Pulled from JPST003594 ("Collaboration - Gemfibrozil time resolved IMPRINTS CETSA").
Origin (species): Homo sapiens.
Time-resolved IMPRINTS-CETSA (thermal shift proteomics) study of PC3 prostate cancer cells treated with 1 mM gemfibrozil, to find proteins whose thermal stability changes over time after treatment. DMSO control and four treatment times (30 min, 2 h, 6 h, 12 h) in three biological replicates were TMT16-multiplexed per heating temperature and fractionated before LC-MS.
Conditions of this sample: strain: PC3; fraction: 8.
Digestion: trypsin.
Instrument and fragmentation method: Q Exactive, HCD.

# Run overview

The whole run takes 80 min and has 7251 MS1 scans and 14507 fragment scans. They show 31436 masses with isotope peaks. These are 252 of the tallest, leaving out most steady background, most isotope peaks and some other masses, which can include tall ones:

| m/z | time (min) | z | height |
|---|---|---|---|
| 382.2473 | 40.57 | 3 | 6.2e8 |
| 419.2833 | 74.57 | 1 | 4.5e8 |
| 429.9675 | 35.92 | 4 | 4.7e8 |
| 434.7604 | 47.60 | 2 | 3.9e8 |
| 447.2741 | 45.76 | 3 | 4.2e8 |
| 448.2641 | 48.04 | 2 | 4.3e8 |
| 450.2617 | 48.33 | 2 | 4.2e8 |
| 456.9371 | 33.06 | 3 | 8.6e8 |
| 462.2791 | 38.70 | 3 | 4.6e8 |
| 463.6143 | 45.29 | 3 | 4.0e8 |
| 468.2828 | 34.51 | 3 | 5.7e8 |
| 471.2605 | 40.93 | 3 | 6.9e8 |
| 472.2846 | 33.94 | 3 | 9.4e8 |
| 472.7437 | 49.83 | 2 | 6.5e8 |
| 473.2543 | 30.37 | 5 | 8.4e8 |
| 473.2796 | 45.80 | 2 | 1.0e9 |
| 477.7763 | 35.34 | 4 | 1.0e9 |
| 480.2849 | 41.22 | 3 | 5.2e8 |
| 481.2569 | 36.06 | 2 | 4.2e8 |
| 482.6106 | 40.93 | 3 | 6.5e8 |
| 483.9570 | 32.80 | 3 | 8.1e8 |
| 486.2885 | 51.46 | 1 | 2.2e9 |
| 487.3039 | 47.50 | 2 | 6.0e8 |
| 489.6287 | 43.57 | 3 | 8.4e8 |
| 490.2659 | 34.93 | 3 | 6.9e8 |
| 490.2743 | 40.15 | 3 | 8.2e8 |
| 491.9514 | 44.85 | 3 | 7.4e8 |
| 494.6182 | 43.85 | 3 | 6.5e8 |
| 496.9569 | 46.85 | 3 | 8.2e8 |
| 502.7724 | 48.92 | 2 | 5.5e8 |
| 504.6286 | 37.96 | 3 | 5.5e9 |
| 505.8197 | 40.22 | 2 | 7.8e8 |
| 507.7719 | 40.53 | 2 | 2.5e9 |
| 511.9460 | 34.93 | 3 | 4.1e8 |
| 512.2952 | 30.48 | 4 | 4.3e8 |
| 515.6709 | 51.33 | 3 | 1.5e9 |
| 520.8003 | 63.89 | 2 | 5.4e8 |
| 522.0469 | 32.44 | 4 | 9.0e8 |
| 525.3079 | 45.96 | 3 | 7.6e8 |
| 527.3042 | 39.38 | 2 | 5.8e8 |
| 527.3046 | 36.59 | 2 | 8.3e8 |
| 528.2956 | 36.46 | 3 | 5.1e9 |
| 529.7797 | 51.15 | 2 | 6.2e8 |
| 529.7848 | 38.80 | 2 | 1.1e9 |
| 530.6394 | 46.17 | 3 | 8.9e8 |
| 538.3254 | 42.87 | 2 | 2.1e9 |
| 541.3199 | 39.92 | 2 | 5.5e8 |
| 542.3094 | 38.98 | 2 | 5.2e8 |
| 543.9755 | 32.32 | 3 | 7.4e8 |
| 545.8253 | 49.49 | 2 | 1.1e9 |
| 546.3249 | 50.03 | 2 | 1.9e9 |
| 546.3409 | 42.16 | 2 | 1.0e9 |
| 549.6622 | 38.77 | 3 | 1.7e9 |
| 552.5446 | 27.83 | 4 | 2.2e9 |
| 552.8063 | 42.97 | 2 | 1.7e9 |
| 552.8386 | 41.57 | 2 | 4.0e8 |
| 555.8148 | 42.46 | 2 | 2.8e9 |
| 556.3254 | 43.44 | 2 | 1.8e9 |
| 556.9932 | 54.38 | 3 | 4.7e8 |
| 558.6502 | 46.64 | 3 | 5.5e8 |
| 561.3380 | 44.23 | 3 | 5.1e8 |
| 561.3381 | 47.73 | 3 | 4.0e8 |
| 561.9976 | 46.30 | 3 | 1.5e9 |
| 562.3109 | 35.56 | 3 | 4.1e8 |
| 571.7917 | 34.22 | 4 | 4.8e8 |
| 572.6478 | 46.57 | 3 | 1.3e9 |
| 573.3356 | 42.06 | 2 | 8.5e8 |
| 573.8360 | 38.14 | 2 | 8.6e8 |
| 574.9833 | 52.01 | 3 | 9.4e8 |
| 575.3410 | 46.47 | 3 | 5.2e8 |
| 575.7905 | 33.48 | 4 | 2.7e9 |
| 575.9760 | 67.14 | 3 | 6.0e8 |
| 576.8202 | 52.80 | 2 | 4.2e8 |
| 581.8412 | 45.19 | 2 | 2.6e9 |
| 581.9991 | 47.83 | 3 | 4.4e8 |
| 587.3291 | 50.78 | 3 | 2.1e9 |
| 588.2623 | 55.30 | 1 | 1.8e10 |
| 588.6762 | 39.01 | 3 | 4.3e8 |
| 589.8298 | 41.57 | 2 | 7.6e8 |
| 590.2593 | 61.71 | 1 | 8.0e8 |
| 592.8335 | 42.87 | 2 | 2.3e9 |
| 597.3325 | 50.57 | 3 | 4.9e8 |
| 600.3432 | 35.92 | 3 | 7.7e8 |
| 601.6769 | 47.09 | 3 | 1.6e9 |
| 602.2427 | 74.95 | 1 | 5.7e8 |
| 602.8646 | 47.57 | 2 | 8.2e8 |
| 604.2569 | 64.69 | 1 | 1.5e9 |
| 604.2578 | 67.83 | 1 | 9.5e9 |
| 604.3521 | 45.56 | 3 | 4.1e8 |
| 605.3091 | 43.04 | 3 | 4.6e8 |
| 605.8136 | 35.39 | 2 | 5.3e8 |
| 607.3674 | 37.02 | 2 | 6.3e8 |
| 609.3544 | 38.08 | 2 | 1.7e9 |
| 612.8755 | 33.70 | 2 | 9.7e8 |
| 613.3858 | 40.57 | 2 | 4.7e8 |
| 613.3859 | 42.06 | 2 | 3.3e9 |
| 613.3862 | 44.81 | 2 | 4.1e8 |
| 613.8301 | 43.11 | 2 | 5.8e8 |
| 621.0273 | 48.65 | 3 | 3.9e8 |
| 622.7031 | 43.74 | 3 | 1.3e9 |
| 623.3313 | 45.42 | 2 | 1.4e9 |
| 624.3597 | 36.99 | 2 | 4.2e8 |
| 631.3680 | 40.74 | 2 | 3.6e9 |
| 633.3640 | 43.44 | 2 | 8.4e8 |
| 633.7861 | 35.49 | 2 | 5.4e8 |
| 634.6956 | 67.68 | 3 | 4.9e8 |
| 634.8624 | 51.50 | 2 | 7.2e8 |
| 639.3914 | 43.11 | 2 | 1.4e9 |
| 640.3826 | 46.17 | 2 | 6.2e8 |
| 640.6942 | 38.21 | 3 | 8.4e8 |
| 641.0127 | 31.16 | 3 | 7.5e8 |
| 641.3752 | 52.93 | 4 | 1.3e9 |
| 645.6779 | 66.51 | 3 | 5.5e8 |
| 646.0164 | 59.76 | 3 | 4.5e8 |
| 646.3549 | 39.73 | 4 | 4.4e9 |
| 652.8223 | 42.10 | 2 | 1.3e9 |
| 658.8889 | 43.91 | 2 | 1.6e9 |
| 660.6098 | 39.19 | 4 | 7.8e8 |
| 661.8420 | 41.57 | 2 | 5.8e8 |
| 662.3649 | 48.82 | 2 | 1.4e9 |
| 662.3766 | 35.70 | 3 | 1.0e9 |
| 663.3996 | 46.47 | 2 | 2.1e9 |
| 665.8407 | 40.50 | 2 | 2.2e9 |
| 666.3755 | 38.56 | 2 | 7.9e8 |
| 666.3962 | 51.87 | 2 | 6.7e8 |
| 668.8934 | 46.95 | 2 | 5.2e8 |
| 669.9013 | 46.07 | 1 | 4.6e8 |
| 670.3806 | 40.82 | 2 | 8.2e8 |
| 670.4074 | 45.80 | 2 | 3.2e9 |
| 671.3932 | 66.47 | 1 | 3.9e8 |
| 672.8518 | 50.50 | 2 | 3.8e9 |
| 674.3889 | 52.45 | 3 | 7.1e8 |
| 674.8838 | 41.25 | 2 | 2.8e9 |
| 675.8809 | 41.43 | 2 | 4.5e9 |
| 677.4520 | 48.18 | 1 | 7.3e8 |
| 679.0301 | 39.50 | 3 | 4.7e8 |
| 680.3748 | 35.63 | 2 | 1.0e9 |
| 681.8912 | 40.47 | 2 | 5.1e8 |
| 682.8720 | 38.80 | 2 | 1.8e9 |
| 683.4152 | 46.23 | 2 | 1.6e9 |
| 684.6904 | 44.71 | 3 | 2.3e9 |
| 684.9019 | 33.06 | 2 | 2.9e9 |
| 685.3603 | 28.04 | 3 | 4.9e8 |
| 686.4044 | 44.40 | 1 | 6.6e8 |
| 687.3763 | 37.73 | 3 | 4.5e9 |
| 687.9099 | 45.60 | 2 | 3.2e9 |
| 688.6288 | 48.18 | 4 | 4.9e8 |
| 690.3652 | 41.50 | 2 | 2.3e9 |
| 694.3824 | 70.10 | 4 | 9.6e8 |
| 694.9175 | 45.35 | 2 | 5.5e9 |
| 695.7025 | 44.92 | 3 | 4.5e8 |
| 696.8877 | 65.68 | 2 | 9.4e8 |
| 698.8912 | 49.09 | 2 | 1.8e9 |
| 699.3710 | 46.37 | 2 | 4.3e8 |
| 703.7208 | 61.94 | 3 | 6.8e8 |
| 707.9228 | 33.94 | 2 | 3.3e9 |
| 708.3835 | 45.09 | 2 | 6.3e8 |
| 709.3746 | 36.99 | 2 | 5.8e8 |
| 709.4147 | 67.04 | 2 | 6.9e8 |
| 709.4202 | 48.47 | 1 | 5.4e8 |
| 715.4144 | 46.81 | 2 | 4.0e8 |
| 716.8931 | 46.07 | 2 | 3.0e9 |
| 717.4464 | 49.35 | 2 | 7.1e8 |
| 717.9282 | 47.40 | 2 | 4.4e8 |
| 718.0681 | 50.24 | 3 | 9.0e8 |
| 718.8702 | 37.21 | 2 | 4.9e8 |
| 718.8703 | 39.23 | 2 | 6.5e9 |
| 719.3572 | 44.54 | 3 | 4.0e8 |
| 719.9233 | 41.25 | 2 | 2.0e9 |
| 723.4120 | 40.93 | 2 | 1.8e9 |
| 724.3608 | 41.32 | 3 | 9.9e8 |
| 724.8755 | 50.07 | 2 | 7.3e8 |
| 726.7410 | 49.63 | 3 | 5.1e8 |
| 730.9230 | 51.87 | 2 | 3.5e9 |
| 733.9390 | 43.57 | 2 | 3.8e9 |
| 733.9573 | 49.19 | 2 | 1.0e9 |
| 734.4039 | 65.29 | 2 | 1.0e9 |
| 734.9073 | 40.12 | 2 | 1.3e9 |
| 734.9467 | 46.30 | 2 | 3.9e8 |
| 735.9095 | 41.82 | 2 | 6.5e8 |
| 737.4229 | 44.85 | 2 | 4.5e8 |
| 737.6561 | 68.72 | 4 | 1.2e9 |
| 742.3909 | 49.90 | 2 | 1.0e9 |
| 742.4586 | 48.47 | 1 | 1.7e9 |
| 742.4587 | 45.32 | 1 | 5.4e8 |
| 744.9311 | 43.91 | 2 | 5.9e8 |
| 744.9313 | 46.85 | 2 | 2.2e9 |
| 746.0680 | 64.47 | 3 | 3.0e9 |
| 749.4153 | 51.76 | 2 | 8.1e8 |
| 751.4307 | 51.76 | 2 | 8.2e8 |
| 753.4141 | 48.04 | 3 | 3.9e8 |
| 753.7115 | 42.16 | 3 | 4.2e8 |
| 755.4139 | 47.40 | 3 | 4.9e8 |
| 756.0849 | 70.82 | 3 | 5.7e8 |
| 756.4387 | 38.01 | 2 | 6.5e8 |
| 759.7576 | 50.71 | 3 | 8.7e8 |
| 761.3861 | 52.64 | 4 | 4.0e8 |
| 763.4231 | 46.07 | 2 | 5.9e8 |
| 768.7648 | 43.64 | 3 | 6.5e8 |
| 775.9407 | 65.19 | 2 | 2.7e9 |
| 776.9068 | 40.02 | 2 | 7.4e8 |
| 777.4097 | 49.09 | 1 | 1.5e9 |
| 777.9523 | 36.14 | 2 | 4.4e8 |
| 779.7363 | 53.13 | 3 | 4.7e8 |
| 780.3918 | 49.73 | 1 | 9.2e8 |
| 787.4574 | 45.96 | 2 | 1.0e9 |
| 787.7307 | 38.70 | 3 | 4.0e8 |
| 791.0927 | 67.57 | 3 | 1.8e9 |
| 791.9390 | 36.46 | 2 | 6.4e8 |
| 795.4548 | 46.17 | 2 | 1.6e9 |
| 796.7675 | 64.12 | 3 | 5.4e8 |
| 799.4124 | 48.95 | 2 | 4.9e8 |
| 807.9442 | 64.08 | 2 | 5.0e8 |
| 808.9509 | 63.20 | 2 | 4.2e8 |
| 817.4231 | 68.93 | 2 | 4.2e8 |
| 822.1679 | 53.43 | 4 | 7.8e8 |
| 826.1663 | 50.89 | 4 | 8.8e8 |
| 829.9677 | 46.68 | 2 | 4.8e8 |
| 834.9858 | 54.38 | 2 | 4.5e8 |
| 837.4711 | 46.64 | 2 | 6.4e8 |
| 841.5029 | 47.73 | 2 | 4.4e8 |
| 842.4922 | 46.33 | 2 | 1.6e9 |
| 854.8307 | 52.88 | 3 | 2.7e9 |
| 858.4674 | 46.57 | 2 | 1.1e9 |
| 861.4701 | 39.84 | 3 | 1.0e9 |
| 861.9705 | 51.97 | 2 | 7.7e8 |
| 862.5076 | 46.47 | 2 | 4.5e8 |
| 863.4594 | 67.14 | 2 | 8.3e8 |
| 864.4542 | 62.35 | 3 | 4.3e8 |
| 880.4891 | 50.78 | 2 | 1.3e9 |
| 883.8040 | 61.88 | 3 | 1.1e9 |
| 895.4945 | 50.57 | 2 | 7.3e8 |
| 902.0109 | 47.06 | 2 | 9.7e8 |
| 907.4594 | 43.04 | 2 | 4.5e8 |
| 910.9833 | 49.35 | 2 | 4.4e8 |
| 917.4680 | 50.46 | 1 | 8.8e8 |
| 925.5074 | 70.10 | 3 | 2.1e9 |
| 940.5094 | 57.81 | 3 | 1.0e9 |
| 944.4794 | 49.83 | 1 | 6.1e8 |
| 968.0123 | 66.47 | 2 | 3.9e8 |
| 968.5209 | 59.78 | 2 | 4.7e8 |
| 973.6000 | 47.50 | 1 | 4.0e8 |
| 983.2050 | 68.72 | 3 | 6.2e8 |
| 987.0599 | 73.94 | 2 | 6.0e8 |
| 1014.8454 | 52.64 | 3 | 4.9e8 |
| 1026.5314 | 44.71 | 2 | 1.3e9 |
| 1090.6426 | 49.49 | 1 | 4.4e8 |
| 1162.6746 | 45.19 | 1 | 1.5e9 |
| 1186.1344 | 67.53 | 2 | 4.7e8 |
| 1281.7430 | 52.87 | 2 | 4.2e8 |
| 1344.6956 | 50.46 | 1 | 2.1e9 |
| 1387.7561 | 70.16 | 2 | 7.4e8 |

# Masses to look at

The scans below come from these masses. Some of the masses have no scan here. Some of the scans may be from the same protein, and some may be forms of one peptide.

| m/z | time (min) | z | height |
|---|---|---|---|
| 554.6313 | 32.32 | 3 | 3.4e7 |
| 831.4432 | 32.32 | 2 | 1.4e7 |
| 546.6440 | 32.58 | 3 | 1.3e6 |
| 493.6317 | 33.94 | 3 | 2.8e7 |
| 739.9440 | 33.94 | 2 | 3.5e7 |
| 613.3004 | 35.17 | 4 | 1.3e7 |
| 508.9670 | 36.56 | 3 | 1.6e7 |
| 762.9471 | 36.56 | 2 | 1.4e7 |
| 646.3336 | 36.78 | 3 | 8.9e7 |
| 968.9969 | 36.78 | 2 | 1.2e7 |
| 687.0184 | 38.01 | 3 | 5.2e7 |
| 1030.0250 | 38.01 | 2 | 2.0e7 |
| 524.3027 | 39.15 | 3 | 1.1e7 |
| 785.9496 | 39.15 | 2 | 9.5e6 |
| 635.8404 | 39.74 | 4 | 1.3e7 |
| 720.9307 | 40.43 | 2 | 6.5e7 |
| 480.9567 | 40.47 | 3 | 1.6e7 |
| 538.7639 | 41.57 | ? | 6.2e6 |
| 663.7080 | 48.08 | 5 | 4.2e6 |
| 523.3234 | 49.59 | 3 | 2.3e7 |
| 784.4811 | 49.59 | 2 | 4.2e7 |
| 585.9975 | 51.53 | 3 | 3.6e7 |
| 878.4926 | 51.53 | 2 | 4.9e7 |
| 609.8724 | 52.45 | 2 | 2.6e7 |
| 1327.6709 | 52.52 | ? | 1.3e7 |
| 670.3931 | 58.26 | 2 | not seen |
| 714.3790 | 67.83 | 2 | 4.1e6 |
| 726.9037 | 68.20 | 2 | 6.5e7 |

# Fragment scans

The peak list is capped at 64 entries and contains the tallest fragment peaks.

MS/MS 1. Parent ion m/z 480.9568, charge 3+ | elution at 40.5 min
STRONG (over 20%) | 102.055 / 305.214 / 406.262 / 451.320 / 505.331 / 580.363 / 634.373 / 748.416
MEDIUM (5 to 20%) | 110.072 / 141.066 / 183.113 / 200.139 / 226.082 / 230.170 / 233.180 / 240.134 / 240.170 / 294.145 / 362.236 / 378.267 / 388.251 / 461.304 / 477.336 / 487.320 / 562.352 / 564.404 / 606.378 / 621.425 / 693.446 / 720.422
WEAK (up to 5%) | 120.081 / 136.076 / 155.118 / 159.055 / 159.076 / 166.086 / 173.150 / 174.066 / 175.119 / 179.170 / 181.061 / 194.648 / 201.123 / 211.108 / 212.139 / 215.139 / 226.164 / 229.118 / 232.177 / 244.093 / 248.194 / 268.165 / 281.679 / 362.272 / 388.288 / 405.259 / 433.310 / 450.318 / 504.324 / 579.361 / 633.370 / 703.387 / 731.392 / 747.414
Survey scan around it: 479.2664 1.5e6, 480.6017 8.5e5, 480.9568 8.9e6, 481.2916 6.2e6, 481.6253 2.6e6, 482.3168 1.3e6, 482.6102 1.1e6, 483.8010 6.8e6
Match: [TMTpro]-TVENLEK[TMTpro] (99%)
Protein: Cytosolic purine 5'-nucleotidase (NT5C2, P49902)
What each peak is: 102.055 = immonium E, 201.123 = int(VE-CO), 211.108 = int(VE-H2O), 226.082 = int(EN-H2O), 226.164 = y1 2+, 229.118 = int(VE), 244.093 = int(EN), 281.679 = y2-H2O 2+, 305.214 = intact tag, 378.267 = a1, 406.262 = b1, 433.310 = y1-H2O, 451.320 = y1, 477.336 = a2, 487.320 = b2-H2O, 505.331 = b2, 562.352 = y2-H2O, 580.363 = y2, 606.378 = a3, 634.373 = b3, 693.446 = y3, 720.422 = a4, 731.392 = b4-NH3, 748.416 = b4

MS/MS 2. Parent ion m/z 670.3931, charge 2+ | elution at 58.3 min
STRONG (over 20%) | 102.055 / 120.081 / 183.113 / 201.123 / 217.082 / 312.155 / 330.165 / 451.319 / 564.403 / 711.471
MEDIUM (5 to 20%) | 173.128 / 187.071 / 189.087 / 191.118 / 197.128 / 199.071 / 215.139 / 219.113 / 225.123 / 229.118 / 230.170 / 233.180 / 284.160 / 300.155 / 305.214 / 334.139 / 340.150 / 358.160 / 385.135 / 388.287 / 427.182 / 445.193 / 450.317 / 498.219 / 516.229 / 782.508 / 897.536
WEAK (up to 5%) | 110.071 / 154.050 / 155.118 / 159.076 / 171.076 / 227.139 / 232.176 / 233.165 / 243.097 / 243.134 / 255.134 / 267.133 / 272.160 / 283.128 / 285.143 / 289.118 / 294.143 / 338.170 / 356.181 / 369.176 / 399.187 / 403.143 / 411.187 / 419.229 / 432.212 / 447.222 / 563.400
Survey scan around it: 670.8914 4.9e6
Match: ISELDAFLK[TMTpro] (99%)
Protein: Proteasome activator complex subunit 1 (PSME1, Q06323)
What each peak is: 102.055 = immonium E, 120.081 = immonium F, 159.076 = int(DA-CO), 173.128 = a2, 183.113 = b2-H2O, 187.071 = int(DA), 189.087 = int(SE-CO), 191.118 = int(AF-CO), 199.071 = int(SE-H2O), 201.123 = b2, 215.139 = int(EL-CO), 217.082 = int(SE), 219.113 = int(AF), 225.123 = int(EL-H2O), 229.118 = int(LD), 243.134 = int(EL), 300.155 = int(LDA), 305.214 = intact tag, 312.155 = b3-H2O, 330.165 = b3, 334.139 = int(DAF), 340.150 = int(ELD-H2O), 358.160 = int(ELD), 445.193 = int(SELD), 447.222 = int(LDAF), 451.319 = y1, 564.403 = y2, 711.471 = y3, 782.508 = y4, 897.536 = y5

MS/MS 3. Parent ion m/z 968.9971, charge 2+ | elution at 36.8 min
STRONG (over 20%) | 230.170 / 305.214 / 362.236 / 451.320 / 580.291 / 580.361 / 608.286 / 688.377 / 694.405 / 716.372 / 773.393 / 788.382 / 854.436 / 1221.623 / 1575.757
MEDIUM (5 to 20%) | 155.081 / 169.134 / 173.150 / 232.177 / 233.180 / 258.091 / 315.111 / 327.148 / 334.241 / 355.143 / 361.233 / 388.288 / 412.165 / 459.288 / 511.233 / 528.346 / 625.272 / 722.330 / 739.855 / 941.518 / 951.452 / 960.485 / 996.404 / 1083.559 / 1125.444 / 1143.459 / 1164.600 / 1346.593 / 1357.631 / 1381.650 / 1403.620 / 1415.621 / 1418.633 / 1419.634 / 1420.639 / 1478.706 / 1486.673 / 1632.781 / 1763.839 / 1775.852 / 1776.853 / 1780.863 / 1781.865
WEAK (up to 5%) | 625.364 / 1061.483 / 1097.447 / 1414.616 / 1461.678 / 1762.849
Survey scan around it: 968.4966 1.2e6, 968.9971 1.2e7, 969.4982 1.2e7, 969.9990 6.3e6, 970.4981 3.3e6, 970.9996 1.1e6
Match: [TMTpro]-GPPC[Carbamidomethyl]GPVNC[Carbamidomethyl]NEK[TMTpro] (99%)
Protein: Proteasome activator complex subunit 1 (PSME1, Q06323)
What each peak is: 155.081 = int(GP), 258.091 = int(PC[Carbamidomethyl]), 305.214 = intact tag, 315.111 = int(PC[Carbamidomethyl]G), 334.241 = a1, 355.143 = int(PPC[Carbamidomethyl]), 362.236 = b1, 412.165 = int(PPC[Carbamidomethyl]G), 451.320 = y1, 459.288 = b2, 511.233 = int(PC[Carbamidomethyl]GPV), 528.346 = a3, 580.361 = y2, 608.286 = int(PPC[Carbamidomethyl]GPV), 625.272 = int(PC[Carbamidomethyl]GPVN), 688.377 = a4, 694.405 = y3, 716.372 = b4, 739.855 = y10 2+, 773.393 = b5, 788.382 = y11 2+, 854.436 = y4, 951.452 = y5-NH3, 960.485 = precursor-NH3 2+, 1083.559 = b8, 1164.600 = y7, 1221.623 = y8, 1357.631 = b10, 1381.650 = y9, 1461.678 = y10-NH3, 1478.706 = y10, 1486.673 = b11, 1575.757 = y11

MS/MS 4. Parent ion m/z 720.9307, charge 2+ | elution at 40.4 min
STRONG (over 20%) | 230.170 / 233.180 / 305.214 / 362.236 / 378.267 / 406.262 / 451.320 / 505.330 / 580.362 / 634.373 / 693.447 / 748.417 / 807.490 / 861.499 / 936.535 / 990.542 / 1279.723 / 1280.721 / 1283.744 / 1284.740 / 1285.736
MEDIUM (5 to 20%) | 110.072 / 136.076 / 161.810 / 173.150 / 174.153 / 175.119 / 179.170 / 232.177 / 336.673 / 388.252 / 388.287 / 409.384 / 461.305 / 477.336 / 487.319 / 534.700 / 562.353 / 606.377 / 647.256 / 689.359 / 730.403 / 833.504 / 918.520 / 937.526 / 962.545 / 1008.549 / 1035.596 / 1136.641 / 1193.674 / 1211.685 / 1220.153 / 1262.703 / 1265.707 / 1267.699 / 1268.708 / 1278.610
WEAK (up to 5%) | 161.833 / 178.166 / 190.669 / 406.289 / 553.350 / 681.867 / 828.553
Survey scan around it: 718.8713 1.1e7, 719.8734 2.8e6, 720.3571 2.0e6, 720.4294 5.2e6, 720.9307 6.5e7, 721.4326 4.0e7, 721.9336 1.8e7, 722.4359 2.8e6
The same neutral mass as scan 1, in a different charge state and at about the same time. Shared peaks include scan 1's b1, b2, b3, b4, y1, y2 and y3.
Match: [TMTpro]-TVENLEK[TMTpro] (99%)
Protein: Cytosolic purine 5'-nucleotidase (NT5C2, P49902)
What each peak is: 305.214 = intact tag, 378.267 = a1, 406.262 = b1, 451.320 = y1, 477.336 = a2, 487.319 = b2-H2O, 505.330 = b2, 562.353 = y2-H2O, 580.362 = y2, 606.377 = a3, 634.373 = b3, 693.447 = y3, 730.403 = b4-H2O, 748.417 = b4, 807.490 = y4, 833.504 = a5, 861.499 = b5, 918.520 = y5-H2O, 936.535 = y5, 962.545 = a6, 990.542 = b6, 1035.596 = y6

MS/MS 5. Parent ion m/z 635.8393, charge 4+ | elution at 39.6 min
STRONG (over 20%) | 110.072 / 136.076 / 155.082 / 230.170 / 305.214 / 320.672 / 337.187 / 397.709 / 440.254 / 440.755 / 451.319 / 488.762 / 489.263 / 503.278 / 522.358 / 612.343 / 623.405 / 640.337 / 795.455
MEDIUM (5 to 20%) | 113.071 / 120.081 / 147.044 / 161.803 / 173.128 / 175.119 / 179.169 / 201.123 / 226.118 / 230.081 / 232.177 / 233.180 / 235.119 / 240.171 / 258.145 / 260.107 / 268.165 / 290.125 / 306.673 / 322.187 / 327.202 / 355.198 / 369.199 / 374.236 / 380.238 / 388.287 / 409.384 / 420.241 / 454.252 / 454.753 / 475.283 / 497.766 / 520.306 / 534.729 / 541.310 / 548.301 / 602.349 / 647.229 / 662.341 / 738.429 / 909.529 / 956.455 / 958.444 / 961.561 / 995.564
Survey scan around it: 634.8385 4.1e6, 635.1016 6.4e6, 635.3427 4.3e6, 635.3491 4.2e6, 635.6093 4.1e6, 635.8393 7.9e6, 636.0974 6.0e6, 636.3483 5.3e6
Match: unknown

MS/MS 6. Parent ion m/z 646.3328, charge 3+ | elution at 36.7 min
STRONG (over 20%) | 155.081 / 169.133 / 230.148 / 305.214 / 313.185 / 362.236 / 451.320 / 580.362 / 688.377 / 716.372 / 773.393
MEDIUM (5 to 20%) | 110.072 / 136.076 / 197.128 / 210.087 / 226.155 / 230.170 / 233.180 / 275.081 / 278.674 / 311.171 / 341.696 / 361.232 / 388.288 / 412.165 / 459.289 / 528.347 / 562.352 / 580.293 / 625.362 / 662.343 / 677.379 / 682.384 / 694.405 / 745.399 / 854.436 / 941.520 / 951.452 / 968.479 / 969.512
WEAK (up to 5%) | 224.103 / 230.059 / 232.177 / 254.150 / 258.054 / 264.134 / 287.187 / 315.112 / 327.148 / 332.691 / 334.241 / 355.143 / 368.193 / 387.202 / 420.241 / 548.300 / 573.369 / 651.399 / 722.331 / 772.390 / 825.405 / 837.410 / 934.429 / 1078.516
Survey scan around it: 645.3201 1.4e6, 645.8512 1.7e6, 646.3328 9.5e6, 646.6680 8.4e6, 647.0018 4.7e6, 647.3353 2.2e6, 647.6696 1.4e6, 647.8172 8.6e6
Same neutral mass as scan 3, at another charge and at about the same time. Shared peaks include that scan's b1, b2, b4, b5, y1, y2, y3 and y4.
Match: [TMTpro]-GPPC[Carbamidomethyl]GPVNC[Carbamidomethyl]NEK[TMTpro] (99%)
Protein: Proteasome activator complex subunit 1 (PSME1, Q06323)
What each peak is: 155.081 = int(GP), 169.133 = int(PV-CO), 197.128 = int(PV), 254.150 = int(GPV), 275.081 = int(NC[Carbamidomethyl]), 305.214 = intact tag, 311.171 = int(PVN), 315.112 = int(PC[Carbamidomethyl]G), 334.241 = a1, 355.143 = int(PPC[Carbamidomethyl]), 362.236 = b1, 368.193 = int(GPVN), 412.165 = int(PPC[Carbamidomethyl]G), 451.320 = y1, 459.289 = b2, 528.347 = a3, 562.352 = y2-H2O, 580.362 = y2, 677.379 = y3-NH3, 688.377 = a4, 694.405 = y3, 716.372 = b4, 745.399 = a5, 773.393 = b5, 837.410 = y4-NH3, 854.436 = y4, 941.520 = a7, 951.452 = y5-NH3, 968.479 = y5, 969.512 = b7

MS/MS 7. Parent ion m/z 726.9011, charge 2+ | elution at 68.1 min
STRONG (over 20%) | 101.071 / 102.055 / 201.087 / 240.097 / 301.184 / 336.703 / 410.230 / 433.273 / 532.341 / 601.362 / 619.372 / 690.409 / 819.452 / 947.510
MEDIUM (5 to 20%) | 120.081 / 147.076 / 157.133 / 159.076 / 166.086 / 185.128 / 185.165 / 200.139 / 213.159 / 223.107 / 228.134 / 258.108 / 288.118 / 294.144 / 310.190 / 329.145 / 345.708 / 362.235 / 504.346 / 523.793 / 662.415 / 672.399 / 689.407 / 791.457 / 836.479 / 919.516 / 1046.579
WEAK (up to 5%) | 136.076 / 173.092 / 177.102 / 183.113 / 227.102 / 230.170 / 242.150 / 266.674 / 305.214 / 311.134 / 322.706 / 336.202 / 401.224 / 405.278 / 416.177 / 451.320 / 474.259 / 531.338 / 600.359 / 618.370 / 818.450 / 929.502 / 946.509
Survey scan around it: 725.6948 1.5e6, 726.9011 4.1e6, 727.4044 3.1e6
Match: [TMTpro]-GAVSAEQVIAGF (99%)
Protein: Prefoldin subunit 2 (PFDN2, Q9UHV9)
What each peak is: 101.071 = immonium Q, 102.055 = immonium E, 120.081 = immonium F, 157.133 = int(IA-CO), 159.076 = int(SA), 166.086 = y1, 173.092 = int(AE-CO), 185.128 = int(IA), 185.165 = int(VI-CO), 200.139 = int(QV-CO), 201.087 = int(AE), 213.159 = int(VI), 223.107 = y2, 228.134 = int(QV), 240.097 = int(EQ-H2O), 242.150 = int(IAG), 258.108 = int(EQ), 288.118 = int(SAE), 294.144 = y3, 305.214 = intact tag, 311.134 = int(AEQ-H2O), 329.145 = int(AEQ), 362.235 = b1, 405.278 = a2, 416.177 = int(SAEQ), 433.273 = b2, 504.346 = a3, 532.341 = b3, 601.362 = b4-H2O, 619.372 = b4, 662.415 = a5, 672.399 = b5-H2O, 690.409 = b5, 791.457 = a6, 819.452 = b6, 919.516 = a7, 929.502 = b7-H2O, 947.510 = b7, 1046.579 = b8

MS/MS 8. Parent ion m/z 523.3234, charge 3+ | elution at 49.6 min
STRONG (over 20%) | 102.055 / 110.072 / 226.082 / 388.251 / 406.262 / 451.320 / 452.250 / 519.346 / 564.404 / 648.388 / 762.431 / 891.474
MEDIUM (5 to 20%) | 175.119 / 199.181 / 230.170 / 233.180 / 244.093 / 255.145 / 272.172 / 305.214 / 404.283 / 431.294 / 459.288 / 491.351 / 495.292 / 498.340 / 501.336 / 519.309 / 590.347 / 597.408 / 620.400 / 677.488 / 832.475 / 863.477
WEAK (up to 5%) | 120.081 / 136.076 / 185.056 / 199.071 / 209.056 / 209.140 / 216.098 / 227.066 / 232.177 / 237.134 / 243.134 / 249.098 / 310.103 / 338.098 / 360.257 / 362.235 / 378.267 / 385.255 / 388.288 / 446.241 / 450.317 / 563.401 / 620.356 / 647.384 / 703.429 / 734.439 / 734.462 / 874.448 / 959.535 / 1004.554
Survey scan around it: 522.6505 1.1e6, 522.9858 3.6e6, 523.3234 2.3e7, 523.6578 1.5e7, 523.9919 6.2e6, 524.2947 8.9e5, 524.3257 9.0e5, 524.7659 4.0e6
Match: [TMTpro]-TIENELIK[TMTpro] (99%)
Protein: Mesencephalic astrocyte-derived neurotrophic factor (MANF, P55145)
What each peak is: 102.055 = immonium E, 216.098 = int(EN-CO), 226.082 = int(EN-H2O), 243.134 = int(IE), 244.093 = int(EN), 305.214 = intact tag, 378.267 = a1, 406.262 = b1, 451.320 = y1, 491.351 = a2, 501.336 = b2-H2O, 519.346 = b2, 564.404 = y2, 620.400 = a3, 648.388 = b3, 677.488 = y3, 734.439 = a4, 762.431 = b4, 863.477 = a5, 874.448 = b5-NH3, 891.474 = b5, 1004.554 = b6

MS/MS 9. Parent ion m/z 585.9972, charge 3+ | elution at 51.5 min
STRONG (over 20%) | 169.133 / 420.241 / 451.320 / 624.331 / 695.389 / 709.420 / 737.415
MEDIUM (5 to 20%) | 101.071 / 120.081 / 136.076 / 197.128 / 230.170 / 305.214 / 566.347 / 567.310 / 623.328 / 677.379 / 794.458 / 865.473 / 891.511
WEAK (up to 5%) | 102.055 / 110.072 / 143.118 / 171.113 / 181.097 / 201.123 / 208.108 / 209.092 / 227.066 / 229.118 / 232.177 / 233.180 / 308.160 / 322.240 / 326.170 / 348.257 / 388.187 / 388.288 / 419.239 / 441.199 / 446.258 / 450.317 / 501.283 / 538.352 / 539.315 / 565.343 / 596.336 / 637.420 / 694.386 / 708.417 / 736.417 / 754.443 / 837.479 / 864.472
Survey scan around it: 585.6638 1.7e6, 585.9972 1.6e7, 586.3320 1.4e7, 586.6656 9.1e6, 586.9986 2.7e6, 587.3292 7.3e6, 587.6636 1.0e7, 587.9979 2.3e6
Match: [TMTpro]-DFGIQPVEDK[TMTpro] (99%)
Protein: Ataxin-7-like protein 3B (ATXN7L3B, Q96GX2)
What each peak is: 101.071 = immonium Q, 102.055 = immonium E, 120.081 = immonium F, 143.118 = int(GI-CO), 169.133 = int(PV-CO), 171.113 = int(GI), 197.128 = int(PV), 201.123 = int(VE-CO), 229.118 = int(VE), 305.214 = intact tag, 308.160 = int(PVE-H2O), 326.170 = int(PVE), 420.241 = b1, 441.199 = int(PVED), 446.258 = y5 2+, 451.320 = y1, 501.283 = y6-H2O 2+, 539.315 = a2, 566.347 = y2, 567.310 = b2, 596.336 = a3, 624.331 = b3, 677.379 = y3-H2O, 695.389 = y3, 709.420 = a4, 737.415 = b4, 794.458 = y4, 837.479 = a5, 865.473 = b5, 891.511 = y5

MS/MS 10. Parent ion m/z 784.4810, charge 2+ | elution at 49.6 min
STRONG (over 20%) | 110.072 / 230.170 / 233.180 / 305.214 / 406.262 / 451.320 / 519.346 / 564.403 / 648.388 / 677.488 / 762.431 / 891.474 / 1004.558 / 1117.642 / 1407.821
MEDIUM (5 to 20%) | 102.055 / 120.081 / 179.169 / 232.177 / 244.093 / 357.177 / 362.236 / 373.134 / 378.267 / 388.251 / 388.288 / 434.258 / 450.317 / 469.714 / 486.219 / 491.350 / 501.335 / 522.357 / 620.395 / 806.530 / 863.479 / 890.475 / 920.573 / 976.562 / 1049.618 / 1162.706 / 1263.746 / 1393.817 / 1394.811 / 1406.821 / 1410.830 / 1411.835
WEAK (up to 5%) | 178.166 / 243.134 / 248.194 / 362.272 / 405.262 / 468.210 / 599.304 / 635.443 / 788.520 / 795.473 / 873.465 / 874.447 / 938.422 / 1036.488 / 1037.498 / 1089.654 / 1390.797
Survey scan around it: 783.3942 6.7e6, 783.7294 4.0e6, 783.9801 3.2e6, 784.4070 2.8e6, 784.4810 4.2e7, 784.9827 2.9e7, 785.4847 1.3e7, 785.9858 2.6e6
Same neutral mass as scan 8, at another charge and at about the same time. The peaks in common include scan 8's b2, b3, b4, b5, b6, y1, y2 and y3.
Match: [TMTpro]-TIENELIK[TMTpro] (99%)
Protein: Mesencephalic astrocyte-derived neurotrophic factor (MANF, P55145)
What each peak is: 102.055 = immonium E, 243.134 = int(IE), 244.093 = int(EN), 305.214 = intact tag, 357.177 = int(IEN), 373.134 = int(ENE), 378.267 = a1, 406.262 = b1, 451.320 = y1, 486.219 = int(IENE), 491.350 = a2, 501.335 = b2-H2O, 519.346 = b2, 564.403 = y2, 620.395 = a3, 648.388 = b3, 677.488 = y3, 762.431 = b4, 788.520 = y4-H2O, 806.530 = y4, 863.479 = a5, 873.465 = b5-H2O, 874.447 = b5-NH3, 891.474 = b5, 920.573 = y5, 976.562 = a6, 1004.558 = b6, 1049.618 = y6, 1089.654 = a7, 1117.642 = b7, 1162.706 = y7

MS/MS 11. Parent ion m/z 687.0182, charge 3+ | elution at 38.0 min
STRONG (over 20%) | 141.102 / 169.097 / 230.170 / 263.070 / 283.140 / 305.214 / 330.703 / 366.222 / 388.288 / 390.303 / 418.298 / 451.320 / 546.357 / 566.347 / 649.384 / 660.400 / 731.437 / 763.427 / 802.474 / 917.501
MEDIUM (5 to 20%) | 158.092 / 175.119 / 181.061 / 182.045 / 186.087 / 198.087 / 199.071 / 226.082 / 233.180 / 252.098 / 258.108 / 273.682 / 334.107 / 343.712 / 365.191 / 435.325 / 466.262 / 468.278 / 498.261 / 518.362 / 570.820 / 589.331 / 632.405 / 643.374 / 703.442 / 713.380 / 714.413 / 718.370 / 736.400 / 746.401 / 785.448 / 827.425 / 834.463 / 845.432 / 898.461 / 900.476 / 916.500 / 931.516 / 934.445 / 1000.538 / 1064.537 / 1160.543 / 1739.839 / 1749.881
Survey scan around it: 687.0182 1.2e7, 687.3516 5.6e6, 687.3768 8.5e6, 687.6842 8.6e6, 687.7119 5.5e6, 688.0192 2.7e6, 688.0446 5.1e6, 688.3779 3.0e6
Match: [TMTpro]-LQNAADM[Oxidation]PANM[Oxidation]DK[TMTpro] (99%)
Protein: Cytosolic purine 5'-nucleotidase (NT5C2, P49902)
What each peak is: 141.102 = int(PA-CO), 158.092 = int(NA-CO), 169.097 = int(PA), 186.087 = int(NA), 258.108 = int(AAD), 263.070 = int(DM[Oxidation]), 283.140 = int(PAN), 305.214 = intact tag, 334.107 = int(ADM[Oxidation]), 390.303 = a1, 418.298 = b1, 451.320 = y1, 466.262 = y6-CH4SO 2+, 498.261 = y6 2+, 518.362 = a2, 546.357 = b2, 566.347 = y2, 632.405 = a3, 643.374 = b3-NH3, 649.384 = y3-CH4SO, 660.400 = b3, 703.442 = a4, 713.380 = y3, 714.413 = b4-NH3, 731.437 = b4, 763.427 = y4-CH4SO, 785.448 = b5-NH3, 802.474 = b5, 827.425 = y4, 834.463 = y5-CH4SO, 898.461 = y5, 900.476 = b6-NH3, 917.501 = b6, 931.516 = y6-CH4SO, 1000.538 = b7-CH4SO, 1064.537 = b7
Probably mixed in: [TMTpro]-YK[TMTpro]PESEELTAER (3+, m/z 687.38): 175.119 = y1, 589.331 = y5, 718.370 = y6, 934.445 = y8, 1160.543 = y10

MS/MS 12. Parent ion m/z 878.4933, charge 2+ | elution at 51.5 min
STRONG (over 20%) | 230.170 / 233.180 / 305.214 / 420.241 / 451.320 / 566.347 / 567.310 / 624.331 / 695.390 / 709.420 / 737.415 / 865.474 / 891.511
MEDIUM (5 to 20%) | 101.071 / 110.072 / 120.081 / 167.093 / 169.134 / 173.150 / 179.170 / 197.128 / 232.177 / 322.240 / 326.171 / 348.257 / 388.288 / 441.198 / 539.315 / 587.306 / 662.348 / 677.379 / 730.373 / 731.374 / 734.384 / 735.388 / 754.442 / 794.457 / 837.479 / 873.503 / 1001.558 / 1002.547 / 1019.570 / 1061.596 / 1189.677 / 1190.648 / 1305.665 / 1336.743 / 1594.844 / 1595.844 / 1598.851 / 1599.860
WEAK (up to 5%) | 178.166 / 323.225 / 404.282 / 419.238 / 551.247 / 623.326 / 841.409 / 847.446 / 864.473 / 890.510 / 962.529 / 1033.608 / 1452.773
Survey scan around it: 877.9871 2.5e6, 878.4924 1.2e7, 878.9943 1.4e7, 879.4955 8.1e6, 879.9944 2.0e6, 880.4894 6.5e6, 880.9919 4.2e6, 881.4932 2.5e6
Same neutral mass as scan 9, in a different charge state and at about the same time. Shared peaks include that scan's b3, b4, b5, y1, y2, y3, y4 and y5.
Match: [TMTpro]-DFGIQPVEDK[TMTpro] (99%)
Protein: Ataxin-7-like protein 3B (ATXN7L3B, Q96GX2)
What each peak is: 101.071 = immonium Q, 120.081 = immonium F, 169.134 = int(PV-CO), 197.128 = int(PV), 305.214 = intact tag, 326.171 = int(PVE), 420.241 = b1, 441.198 = int(PVED), 451.320 = y1, 539.315 = a2, 566.347 = y2, 567.310 = b2, 624.331 = b3, 677.379 = y3-H2O, 695.390 = y3, 709.420 = a4, 737.415 = b4, 794.457 = y4, 837.479 = a5, 865.474 = b5, 873.503 = y5-H2O, 891.511 = y5, 962.529 = b6, 1001.558 = y6-H2O, 1002.547 = y6-NH3, 1019.570 = y6, 1061.596 = b7, 1189.677 = y8, 1190.648 = b8, 1305.665 = b9, 1336.743 = y9

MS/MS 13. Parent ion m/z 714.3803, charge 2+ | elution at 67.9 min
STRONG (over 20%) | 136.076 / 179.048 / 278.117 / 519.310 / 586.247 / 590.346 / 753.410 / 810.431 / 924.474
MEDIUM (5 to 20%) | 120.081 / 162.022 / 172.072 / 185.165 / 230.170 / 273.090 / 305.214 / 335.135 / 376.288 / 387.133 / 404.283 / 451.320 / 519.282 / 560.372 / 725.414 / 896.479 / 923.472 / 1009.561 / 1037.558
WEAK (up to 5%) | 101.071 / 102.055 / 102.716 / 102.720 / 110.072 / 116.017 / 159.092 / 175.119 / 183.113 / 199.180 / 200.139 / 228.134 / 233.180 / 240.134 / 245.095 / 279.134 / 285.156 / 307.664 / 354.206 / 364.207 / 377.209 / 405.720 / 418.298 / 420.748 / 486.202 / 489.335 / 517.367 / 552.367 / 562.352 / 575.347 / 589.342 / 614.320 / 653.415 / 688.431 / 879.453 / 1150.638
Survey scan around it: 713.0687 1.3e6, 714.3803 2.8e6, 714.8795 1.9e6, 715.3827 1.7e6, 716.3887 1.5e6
Match: [TMTpro]-VDAYGNLLVC[Carbamidomethyl] (99%)
Protein: Cytosolic purine 5'-nucleotidase (NT5C2, P49902)
What each peak is: 136.076 = immonium Y, 172.072 = int(GN), 179.048 = y1, 200.139 = int(NL-CO), 228.134 = int(NL), 278.117 = y2, 285.156 = int(GNL), 305.214 = intact tag, 335.135 = int(YGN), 376.288 = a1, 404.283 = b1, 519.310 = b2, 562.352 = a3, 590.346 = b3, 725.414 = a4, 753.410 = b4, 810.431 = b5, 896.479 = a6, 924.474 = b6, 1009.561 = a7, 1037.558 = b7, 1150.638 = b8

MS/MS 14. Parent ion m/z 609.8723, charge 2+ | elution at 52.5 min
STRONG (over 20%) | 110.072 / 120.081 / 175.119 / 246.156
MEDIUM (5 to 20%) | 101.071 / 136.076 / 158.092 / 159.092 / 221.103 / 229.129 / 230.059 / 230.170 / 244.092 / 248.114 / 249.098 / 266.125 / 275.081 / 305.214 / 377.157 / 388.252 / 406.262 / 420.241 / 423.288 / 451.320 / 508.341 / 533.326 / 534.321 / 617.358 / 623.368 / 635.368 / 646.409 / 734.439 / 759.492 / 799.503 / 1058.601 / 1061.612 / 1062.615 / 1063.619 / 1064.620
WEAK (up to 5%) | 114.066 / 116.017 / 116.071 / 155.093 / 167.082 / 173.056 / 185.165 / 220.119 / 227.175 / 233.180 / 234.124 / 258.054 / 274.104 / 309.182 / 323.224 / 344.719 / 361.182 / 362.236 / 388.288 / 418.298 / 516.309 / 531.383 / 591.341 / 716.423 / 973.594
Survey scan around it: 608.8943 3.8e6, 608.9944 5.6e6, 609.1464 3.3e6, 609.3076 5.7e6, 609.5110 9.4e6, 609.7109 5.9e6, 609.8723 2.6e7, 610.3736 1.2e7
Match: [TMTpro]-DLILVDAR (99%)
Protein: Cytosolic purine 5'-nucleotidase (NT5C2, P49902)
What each peak is: 158.092 = y1-NH3, 175.119 = y1, 229.129 = y2-NH3, 246.156 = y2, 305.214 = intact tag, 361.182 = y3, 420.241 = b1, 533.326 = b2, 646.409 = b3, 759.492 = b4, 799.503 = y7, 973.594 = b6

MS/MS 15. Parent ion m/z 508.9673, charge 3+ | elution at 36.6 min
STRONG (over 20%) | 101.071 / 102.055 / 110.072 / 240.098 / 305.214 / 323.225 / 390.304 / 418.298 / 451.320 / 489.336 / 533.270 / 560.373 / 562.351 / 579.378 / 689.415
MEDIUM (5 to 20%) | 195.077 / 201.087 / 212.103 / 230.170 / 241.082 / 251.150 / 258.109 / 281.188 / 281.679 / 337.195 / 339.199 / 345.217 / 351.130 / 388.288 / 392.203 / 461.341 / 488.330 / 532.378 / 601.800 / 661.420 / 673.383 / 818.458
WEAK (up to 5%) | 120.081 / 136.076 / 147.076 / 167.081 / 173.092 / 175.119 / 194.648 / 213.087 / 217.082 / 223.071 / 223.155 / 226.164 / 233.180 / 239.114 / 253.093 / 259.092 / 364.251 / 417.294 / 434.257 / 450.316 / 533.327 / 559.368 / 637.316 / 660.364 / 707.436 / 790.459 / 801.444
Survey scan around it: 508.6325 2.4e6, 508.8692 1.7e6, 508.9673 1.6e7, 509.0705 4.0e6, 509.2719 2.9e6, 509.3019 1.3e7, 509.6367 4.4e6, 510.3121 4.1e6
Match: [TMTpro]-LAAEEQQK[TMTpro] (99%)
Protein: Dual specificity calcium/calmodulin-dependent 3',5'-cyclic nucleotide phosphodiesterase 1C (PDE1C, Q14123)
What each peak is: 101.071 = immonium Q, 102.055 = immonium E, 173.092 = int(AE-CO), 201.087 = int(AE), 226.164 = y1 2+, 240.098 = int(EQ-H2O), 241.082 = int(EE-H2O), 258.109 = int(EQ), 259.092 = int(EE), 281.679 = y2-NH3 2+, 305.214 = intact tag, 390.304 = a1, 418.298 = b1, 451.320 = y1, 461.341 = a2, 489.336 = b2, 532.378 = a3, 560.373 = b3, 562.351 = y2-NH3, 579.378 = y2, 661.420 = a4, 689.415 = b4, 707.436 = y3, 790.459 = a5, 818.458 = b5

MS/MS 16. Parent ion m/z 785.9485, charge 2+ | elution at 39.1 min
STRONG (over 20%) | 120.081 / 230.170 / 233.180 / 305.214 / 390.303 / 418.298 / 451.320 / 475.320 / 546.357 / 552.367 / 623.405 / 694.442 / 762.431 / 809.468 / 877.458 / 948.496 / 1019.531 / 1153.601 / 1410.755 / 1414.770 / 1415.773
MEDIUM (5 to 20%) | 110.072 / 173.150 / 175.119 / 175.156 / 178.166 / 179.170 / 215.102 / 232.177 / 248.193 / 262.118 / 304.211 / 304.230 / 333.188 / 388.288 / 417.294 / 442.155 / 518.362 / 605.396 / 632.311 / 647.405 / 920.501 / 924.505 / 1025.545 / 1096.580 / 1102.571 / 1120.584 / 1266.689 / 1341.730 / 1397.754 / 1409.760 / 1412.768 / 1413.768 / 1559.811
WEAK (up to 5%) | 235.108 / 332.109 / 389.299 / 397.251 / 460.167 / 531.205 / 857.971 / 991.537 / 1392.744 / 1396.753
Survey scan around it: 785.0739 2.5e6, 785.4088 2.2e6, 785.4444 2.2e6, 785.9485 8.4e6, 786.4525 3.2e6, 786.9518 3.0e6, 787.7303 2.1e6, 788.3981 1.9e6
Match: [TMTpro]-IGATDDAATK[TMTpro] (99%)
Protein: Mesencephalic astrocyte-derived neurotrophic factor (MANF, P55145)
What each peak is: 305.214 = intact tag, 332.109 = int(TDD), 390.303 = a1, 418.298 = b1, 451.320 = y1, 475.320 = b2, 518.362 = a3, 546.357 = b3, 552.367 = y2, 605.396 = y3-H2O, 623.405 = y3, 647.405 = b4, 694.442 = y4, 762.431 = b5, 809.468 = y5, 877.458 = b6, 920.501 = a7, 948.496 = b7, 991.537 = a8, 1019.531 = b8, 1025.545 = y7, 1096.580 = y8, 1102.571 = b9-H2O, 1120.584 = b9, 1153.601 = y9

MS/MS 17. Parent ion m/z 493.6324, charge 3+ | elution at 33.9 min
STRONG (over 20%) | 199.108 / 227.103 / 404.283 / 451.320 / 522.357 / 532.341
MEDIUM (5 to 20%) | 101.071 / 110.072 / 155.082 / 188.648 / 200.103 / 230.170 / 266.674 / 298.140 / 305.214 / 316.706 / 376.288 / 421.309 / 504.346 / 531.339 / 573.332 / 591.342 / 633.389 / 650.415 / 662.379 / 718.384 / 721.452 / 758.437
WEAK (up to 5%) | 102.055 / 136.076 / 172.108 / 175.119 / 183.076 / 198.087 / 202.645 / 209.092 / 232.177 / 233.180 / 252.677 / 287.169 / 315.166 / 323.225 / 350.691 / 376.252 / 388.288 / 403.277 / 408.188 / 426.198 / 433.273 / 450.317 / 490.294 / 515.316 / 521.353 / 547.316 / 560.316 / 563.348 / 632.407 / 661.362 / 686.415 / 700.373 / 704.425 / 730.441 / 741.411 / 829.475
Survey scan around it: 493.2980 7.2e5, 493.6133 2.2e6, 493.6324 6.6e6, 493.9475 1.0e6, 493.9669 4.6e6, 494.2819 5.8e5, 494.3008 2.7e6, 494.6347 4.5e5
Match: [TMTpro]-VQPEAQAK[TMTpro] (99%)
Protein: Proteasome activator complex subunit 1 (PSME1, Q06323)
What each peak is: 101.071 = immonium Q, 102.055 = immonium E, 172.108 = int(AQ-CO), 199.108 = int(PE-CO), 200.103 = int(AQ), 209.092 = int(PE-H2O), 227.103 = int(PE), 298.140 = int(PEA), 305.214 = intact tag, 376.288 = a1, 404.283 = b1, 426.198 = int(QPEA), 451.320 = y1, 504.346 = a2, 515.316 = b2-NH3, 522.357 = y2, 532.341 = b2, 632.407 = y3-H2O, 633.389 = y3-NH3, 650.415 = y3, 704.425 = y4-NH3, 721.452 = y4, 730.441 = a4, 741.411 = b4-NH3, 758.437 = b4, 829.475 = b5

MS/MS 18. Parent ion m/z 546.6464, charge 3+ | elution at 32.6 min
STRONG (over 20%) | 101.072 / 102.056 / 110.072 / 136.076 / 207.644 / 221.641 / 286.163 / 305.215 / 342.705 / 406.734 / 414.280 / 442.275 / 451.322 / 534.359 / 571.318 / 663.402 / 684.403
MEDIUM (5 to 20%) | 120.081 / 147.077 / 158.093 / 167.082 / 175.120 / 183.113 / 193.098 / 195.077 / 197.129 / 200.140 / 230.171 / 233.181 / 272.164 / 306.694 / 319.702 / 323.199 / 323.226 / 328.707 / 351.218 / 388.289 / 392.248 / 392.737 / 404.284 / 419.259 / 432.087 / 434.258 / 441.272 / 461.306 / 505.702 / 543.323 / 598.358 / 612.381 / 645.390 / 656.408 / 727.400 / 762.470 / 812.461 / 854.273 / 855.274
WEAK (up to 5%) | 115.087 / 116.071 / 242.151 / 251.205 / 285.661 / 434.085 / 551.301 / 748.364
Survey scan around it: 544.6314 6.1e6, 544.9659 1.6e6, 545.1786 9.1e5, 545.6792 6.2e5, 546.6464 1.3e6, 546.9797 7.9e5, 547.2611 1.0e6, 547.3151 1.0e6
Match: [TMTpro]-HELQVEM[Oxidation]K[TMTpro] (99%)
Protein: Protein diaphanous homolog 1 (DIAPH1, O60610)
What each peak is: 101.072 = immonium Q, 102.056 = immonium E, 110.072 = immonium H, 221.641 = b1 2+, 242.151 = int(LQ), 286.163 = b2 2+, 305.215 = intact tag, 342.705 = b3 2+, 406.734 = b4 2+, 414.280 = a1, 442.275 = b1, 451.322 = y1, 534.359 = y2-CH4SO, 543.323 = a2, 571.318 = b2, 598.358 = y2, 656.408 = a3, 663.402 = y3-CH4SO, 684.403 = b3, 727.400 = y3, 762.470 = y4-CH4SO, 812.461 = b4

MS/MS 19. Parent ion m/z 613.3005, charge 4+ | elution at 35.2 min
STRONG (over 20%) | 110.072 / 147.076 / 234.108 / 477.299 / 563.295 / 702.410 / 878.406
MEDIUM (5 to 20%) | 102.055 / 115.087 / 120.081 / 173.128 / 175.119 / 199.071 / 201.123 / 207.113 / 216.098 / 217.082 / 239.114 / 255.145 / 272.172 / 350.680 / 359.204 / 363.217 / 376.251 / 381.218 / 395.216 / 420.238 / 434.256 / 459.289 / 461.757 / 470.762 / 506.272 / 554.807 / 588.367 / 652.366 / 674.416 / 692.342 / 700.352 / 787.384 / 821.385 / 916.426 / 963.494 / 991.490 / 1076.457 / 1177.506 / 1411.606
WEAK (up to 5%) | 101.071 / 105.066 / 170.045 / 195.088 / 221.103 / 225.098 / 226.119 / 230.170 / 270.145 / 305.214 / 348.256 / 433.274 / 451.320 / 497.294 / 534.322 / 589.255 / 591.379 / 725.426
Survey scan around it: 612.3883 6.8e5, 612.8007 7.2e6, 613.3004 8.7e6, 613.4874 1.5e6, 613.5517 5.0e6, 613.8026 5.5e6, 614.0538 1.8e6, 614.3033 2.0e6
Match: [TMTpro]-ATPQHTVSFTC[Carbamidomethyl]ESHGFSPR (99%)
Protein: Tyrosine-protein phosphatase non-receptor type substrate 1 (SIRPA, P78324) (or a close relative)
What each peak is: 101.071 = immonium Q, 102.055 = immonium E, 110.072 = immonium H, 120.081 = immonium F, 173.128 = int(TV-CO), 175.119 = y1, 195.088 = int(HG), 199.071 = int(ES-H2O), 201.123 = int(TV), 217.082 = int(ES), 221.103 = int(HT-H2O), 225.098 = int(SH), 226.119 = int(PQ), 239.114 = int(HT), 255.145 = y2-NH3, 272.172 = y2, 305.214 = intact tag, 348.256 = a1, 350.680 = y6 2+, 359.204 = y3, 376.251 = b1, 420.238 = b5 2+, 459.289 = b2-H2O, 461.757 = b6-H2O 2+, 470.762 = b6 2+, 477.299 = b2, 506.272 = y4, 554.807 = b8-H2O 2+, 563.295 = y5, 589.255 = y10 2+, 674.416 = a4, 700.352 = y6, 702.410 = b4, 787.384 = y7, 916.426 = y8, 1076.457 = y9, 1177.506 = y10, 1411.606 = y12

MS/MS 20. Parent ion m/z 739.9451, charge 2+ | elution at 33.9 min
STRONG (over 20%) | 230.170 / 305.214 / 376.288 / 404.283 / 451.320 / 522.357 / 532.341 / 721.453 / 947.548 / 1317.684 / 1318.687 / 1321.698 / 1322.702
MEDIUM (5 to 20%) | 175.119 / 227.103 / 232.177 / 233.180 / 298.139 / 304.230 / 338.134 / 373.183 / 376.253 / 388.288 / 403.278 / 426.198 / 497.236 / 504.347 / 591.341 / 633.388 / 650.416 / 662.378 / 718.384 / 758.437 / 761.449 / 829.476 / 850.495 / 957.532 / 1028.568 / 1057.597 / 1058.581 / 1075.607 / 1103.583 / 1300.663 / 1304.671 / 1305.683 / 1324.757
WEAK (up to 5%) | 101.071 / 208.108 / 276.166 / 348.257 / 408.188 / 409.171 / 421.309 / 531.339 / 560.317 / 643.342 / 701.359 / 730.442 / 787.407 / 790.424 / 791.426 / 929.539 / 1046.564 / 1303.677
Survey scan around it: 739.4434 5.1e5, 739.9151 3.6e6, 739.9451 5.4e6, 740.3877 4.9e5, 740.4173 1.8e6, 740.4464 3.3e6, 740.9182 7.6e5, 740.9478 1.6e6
Same neutral mass as scan 17, at another charge and at about the same time. Recurring here: that scan's b1, b2, b4, b5, y1, y2, y3 and y4.
Match: [TMTpro]-VQPEAQAK[TMTpro] (99%)
Protein: Proteasome activator complex subunit 1 (PSME1, Q06323)
What each peak is: 101.071 = immonium Q, 227.103 = int(PE), 298.139 = int(PEA), 305.214 = intact tag, 376.288 = a1, 404.283 = b1, 426.198 = int(QPEA), 451.320 = y1, 497.236 = int(PEAQA), 504.347 = a2, 522.357 = y2, 532.341 = b2, 633.388 = y3-NH3, 650.416 = y3, 721.453 = y4, 730.442 = a4, 758.437 = b4, 829.476 = b5, 850.495 = y5, 929.539 = y6-H2O, 947.548 = y6, 957.532 = b6, 1028.568 = b7, 1057.597 = y7-H2O, 1058.581 = y7-NH3, 1075.607 = y7

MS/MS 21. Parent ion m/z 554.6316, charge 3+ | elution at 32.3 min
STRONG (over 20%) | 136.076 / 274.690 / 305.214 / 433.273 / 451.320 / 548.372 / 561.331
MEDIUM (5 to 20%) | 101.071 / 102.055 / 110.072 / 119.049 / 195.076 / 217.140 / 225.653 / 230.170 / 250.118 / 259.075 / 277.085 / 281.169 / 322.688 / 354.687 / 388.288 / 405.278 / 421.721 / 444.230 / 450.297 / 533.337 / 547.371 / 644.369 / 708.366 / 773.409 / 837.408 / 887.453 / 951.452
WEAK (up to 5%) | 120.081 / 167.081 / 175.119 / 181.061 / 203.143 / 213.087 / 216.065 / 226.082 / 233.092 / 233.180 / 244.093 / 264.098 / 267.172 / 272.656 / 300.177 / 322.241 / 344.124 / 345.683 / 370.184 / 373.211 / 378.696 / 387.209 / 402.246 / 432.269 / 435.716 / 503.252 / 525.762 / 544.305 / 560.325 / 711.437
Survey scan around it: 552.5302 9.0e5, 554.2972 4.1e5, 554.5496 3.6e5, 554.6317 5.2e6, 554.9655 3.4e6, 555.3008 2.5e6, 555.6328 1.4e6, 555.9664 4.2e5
Match: [TMTpro]-QQM[Oxidation]ENYPK[TMTpro] (99%)
Protein: CD63 antigen (CD63, P08962)
What each peak is: 101.071 = immonium Q, 102.055 = immonium E, 136.076 = immonium Y, 226.082 = int(EN-H2O), 244.093 = int(EN), 259.075 = int(M[Oxidation]E-H2O), 274.690 = y2 2+, 277.085 = int(M[Oxidation]E), 305.214 = intact tag, 405.278 = a1, 433.273 = b1, 451.320 = y1, 533.337 = a2, 544.305 = b2-NH3, 548.372 = y2, 561.331 = b2, 644.369 = b3-CH4SO, 708.366 = b3, 711.437 = y3, 773.409 = b4-CH4SO, 837.408 = b4, 887.453 = b5-CH4SO, 951.452 = b5

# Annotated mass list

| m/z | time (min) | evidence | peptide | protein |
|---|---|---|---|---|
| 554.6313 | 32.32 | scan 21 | [TMTpro]-QQM[Oxidation]ENYPK[TMTpro] | CD63 |
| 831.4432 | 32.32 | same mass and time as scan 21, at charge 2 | [TMTpro]-QQM[Oxidation]ENYPK[TMTpro] | CD63 |
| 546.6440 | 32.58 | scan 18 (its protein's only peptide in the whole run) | [TMTpro]-HELQVEM[Oxidation]K[TMTpro] | DIAPH1 (rests on one peptide) |
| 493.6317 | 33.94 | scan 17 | [TMTpro]-VQPEAQAK[TMTpro] | PSME1 |
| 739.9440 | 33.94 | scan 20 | [TMTpro]-VQPEAQAK[TMTpro] | PSME1 |
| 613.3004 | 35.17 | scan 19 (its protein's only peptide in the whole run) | [TMTpro]-ATPQHTVSFTC[Carbamidomethyl]ESHGFSPR | SIRPA (or a close relative) (rests on one peptide) |
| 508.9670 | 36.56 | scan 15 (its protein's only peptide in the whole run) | [TMTpro]-LAAEEQQK[TMTpro] | PDE1C (rests on one peptide) |
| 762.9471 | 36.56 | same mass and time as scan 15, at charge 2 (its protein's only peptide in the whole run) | [TMTpro]-LAAEEQQK[TMTpro] | PDE1C (rests on one peptide) |
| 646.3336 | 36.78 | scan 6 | [TMTpro]-GPPC[Carbamidomethyl]GPVNC[Carbamidomethyl]NEK[TMTpro] | PSME1 |
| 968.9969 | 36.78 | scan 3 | [TMTpro]-GPPC[Carbamidomethyl]GPVNC[Carbamidomethyl]NEK[TMTpro] | PSME1 |
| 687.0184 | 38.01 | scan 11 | [TMTpro]-LQNAADM[Oxidation]PANM[Oxidation]DK[TMTpro] | NT5C2 |
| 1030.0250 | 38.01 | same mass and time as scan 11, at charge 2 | [TMTpro]-LQNAADM[Oxidation]PANM[Oxidation]DK[TMTpro] | NT5C2 |
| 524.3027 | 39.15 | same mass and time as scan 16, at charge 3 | [TMTpro]-IGATDDAATK[TMTpro] | MANF |
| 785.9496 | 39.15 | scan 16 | [TMTpro]-IGATDDAATK[TMTpro] | MANF |
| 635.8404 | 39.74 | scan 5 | unlabelled | - |
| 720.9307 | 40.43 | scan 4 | [TMTpro]-TVENLEK[TMTpro] | NT5C2 |
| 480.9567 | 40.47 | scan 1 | [TMTpro]-TVENLEK[TMTpro] | NT5C2 |
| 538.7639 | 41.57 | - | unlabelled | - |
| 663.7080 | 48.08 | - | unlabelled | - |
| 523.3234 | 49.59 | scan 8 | [TMTpro]-TIENELIK[TMTpro] | MANF |
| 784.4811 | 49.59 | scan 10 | [TMTpro]-TIENELIK[TMTpro] | MANF |
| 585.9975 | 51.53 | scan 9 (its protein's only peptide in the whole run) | [TMTpro]-DFGIQPVEDK[TMTpro] | ATXN7L3B (rests on one peptide) |
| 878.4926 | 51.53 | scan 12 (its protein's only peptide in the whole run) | [TMTpro]-DFGIQPVEDK[TMTpro] | ATXN7L3B (rests on one peptide) |
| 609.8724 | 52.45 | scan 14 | [TMTpro]-DLILVDAR | NT5C2 |
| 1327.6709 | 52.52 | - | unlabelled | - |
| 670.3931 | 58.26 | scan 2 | ISELDAFLK[TMTpro] | PSME1 |
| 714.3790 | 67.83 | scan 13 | [TMTpro]-VDAYGNLLVC[Carbamidomethyl] | NT5C2 |
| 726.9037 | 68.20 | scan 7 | [TMTpro]-GAVSAEQVIAGF | PFDN2 |

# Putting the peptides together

- Scans 1, 4, 11, 13 and 14: 4 peptides of Cytosolic purine 5'-nucleotidase (NT5C2, P49902). These scans cover residues 9-21, 112-121, 218-224 and 284-291 of its 561 residues.
- Scans 2, 3, 6, 17 and 20: 3 peptides of Proteasome activator complex subunit 1 (PSME1, Q06323). These scans cover residues 6-13, 37-45 and 98-109 of its 249 residues.
- Scans 8, 10 and 16: 2 peptides of Mesencephalic astrocyte-derived neurotrophic factor (MANF, P55145). These scans cover residues 55-62 and 78-87 of its 182 residues.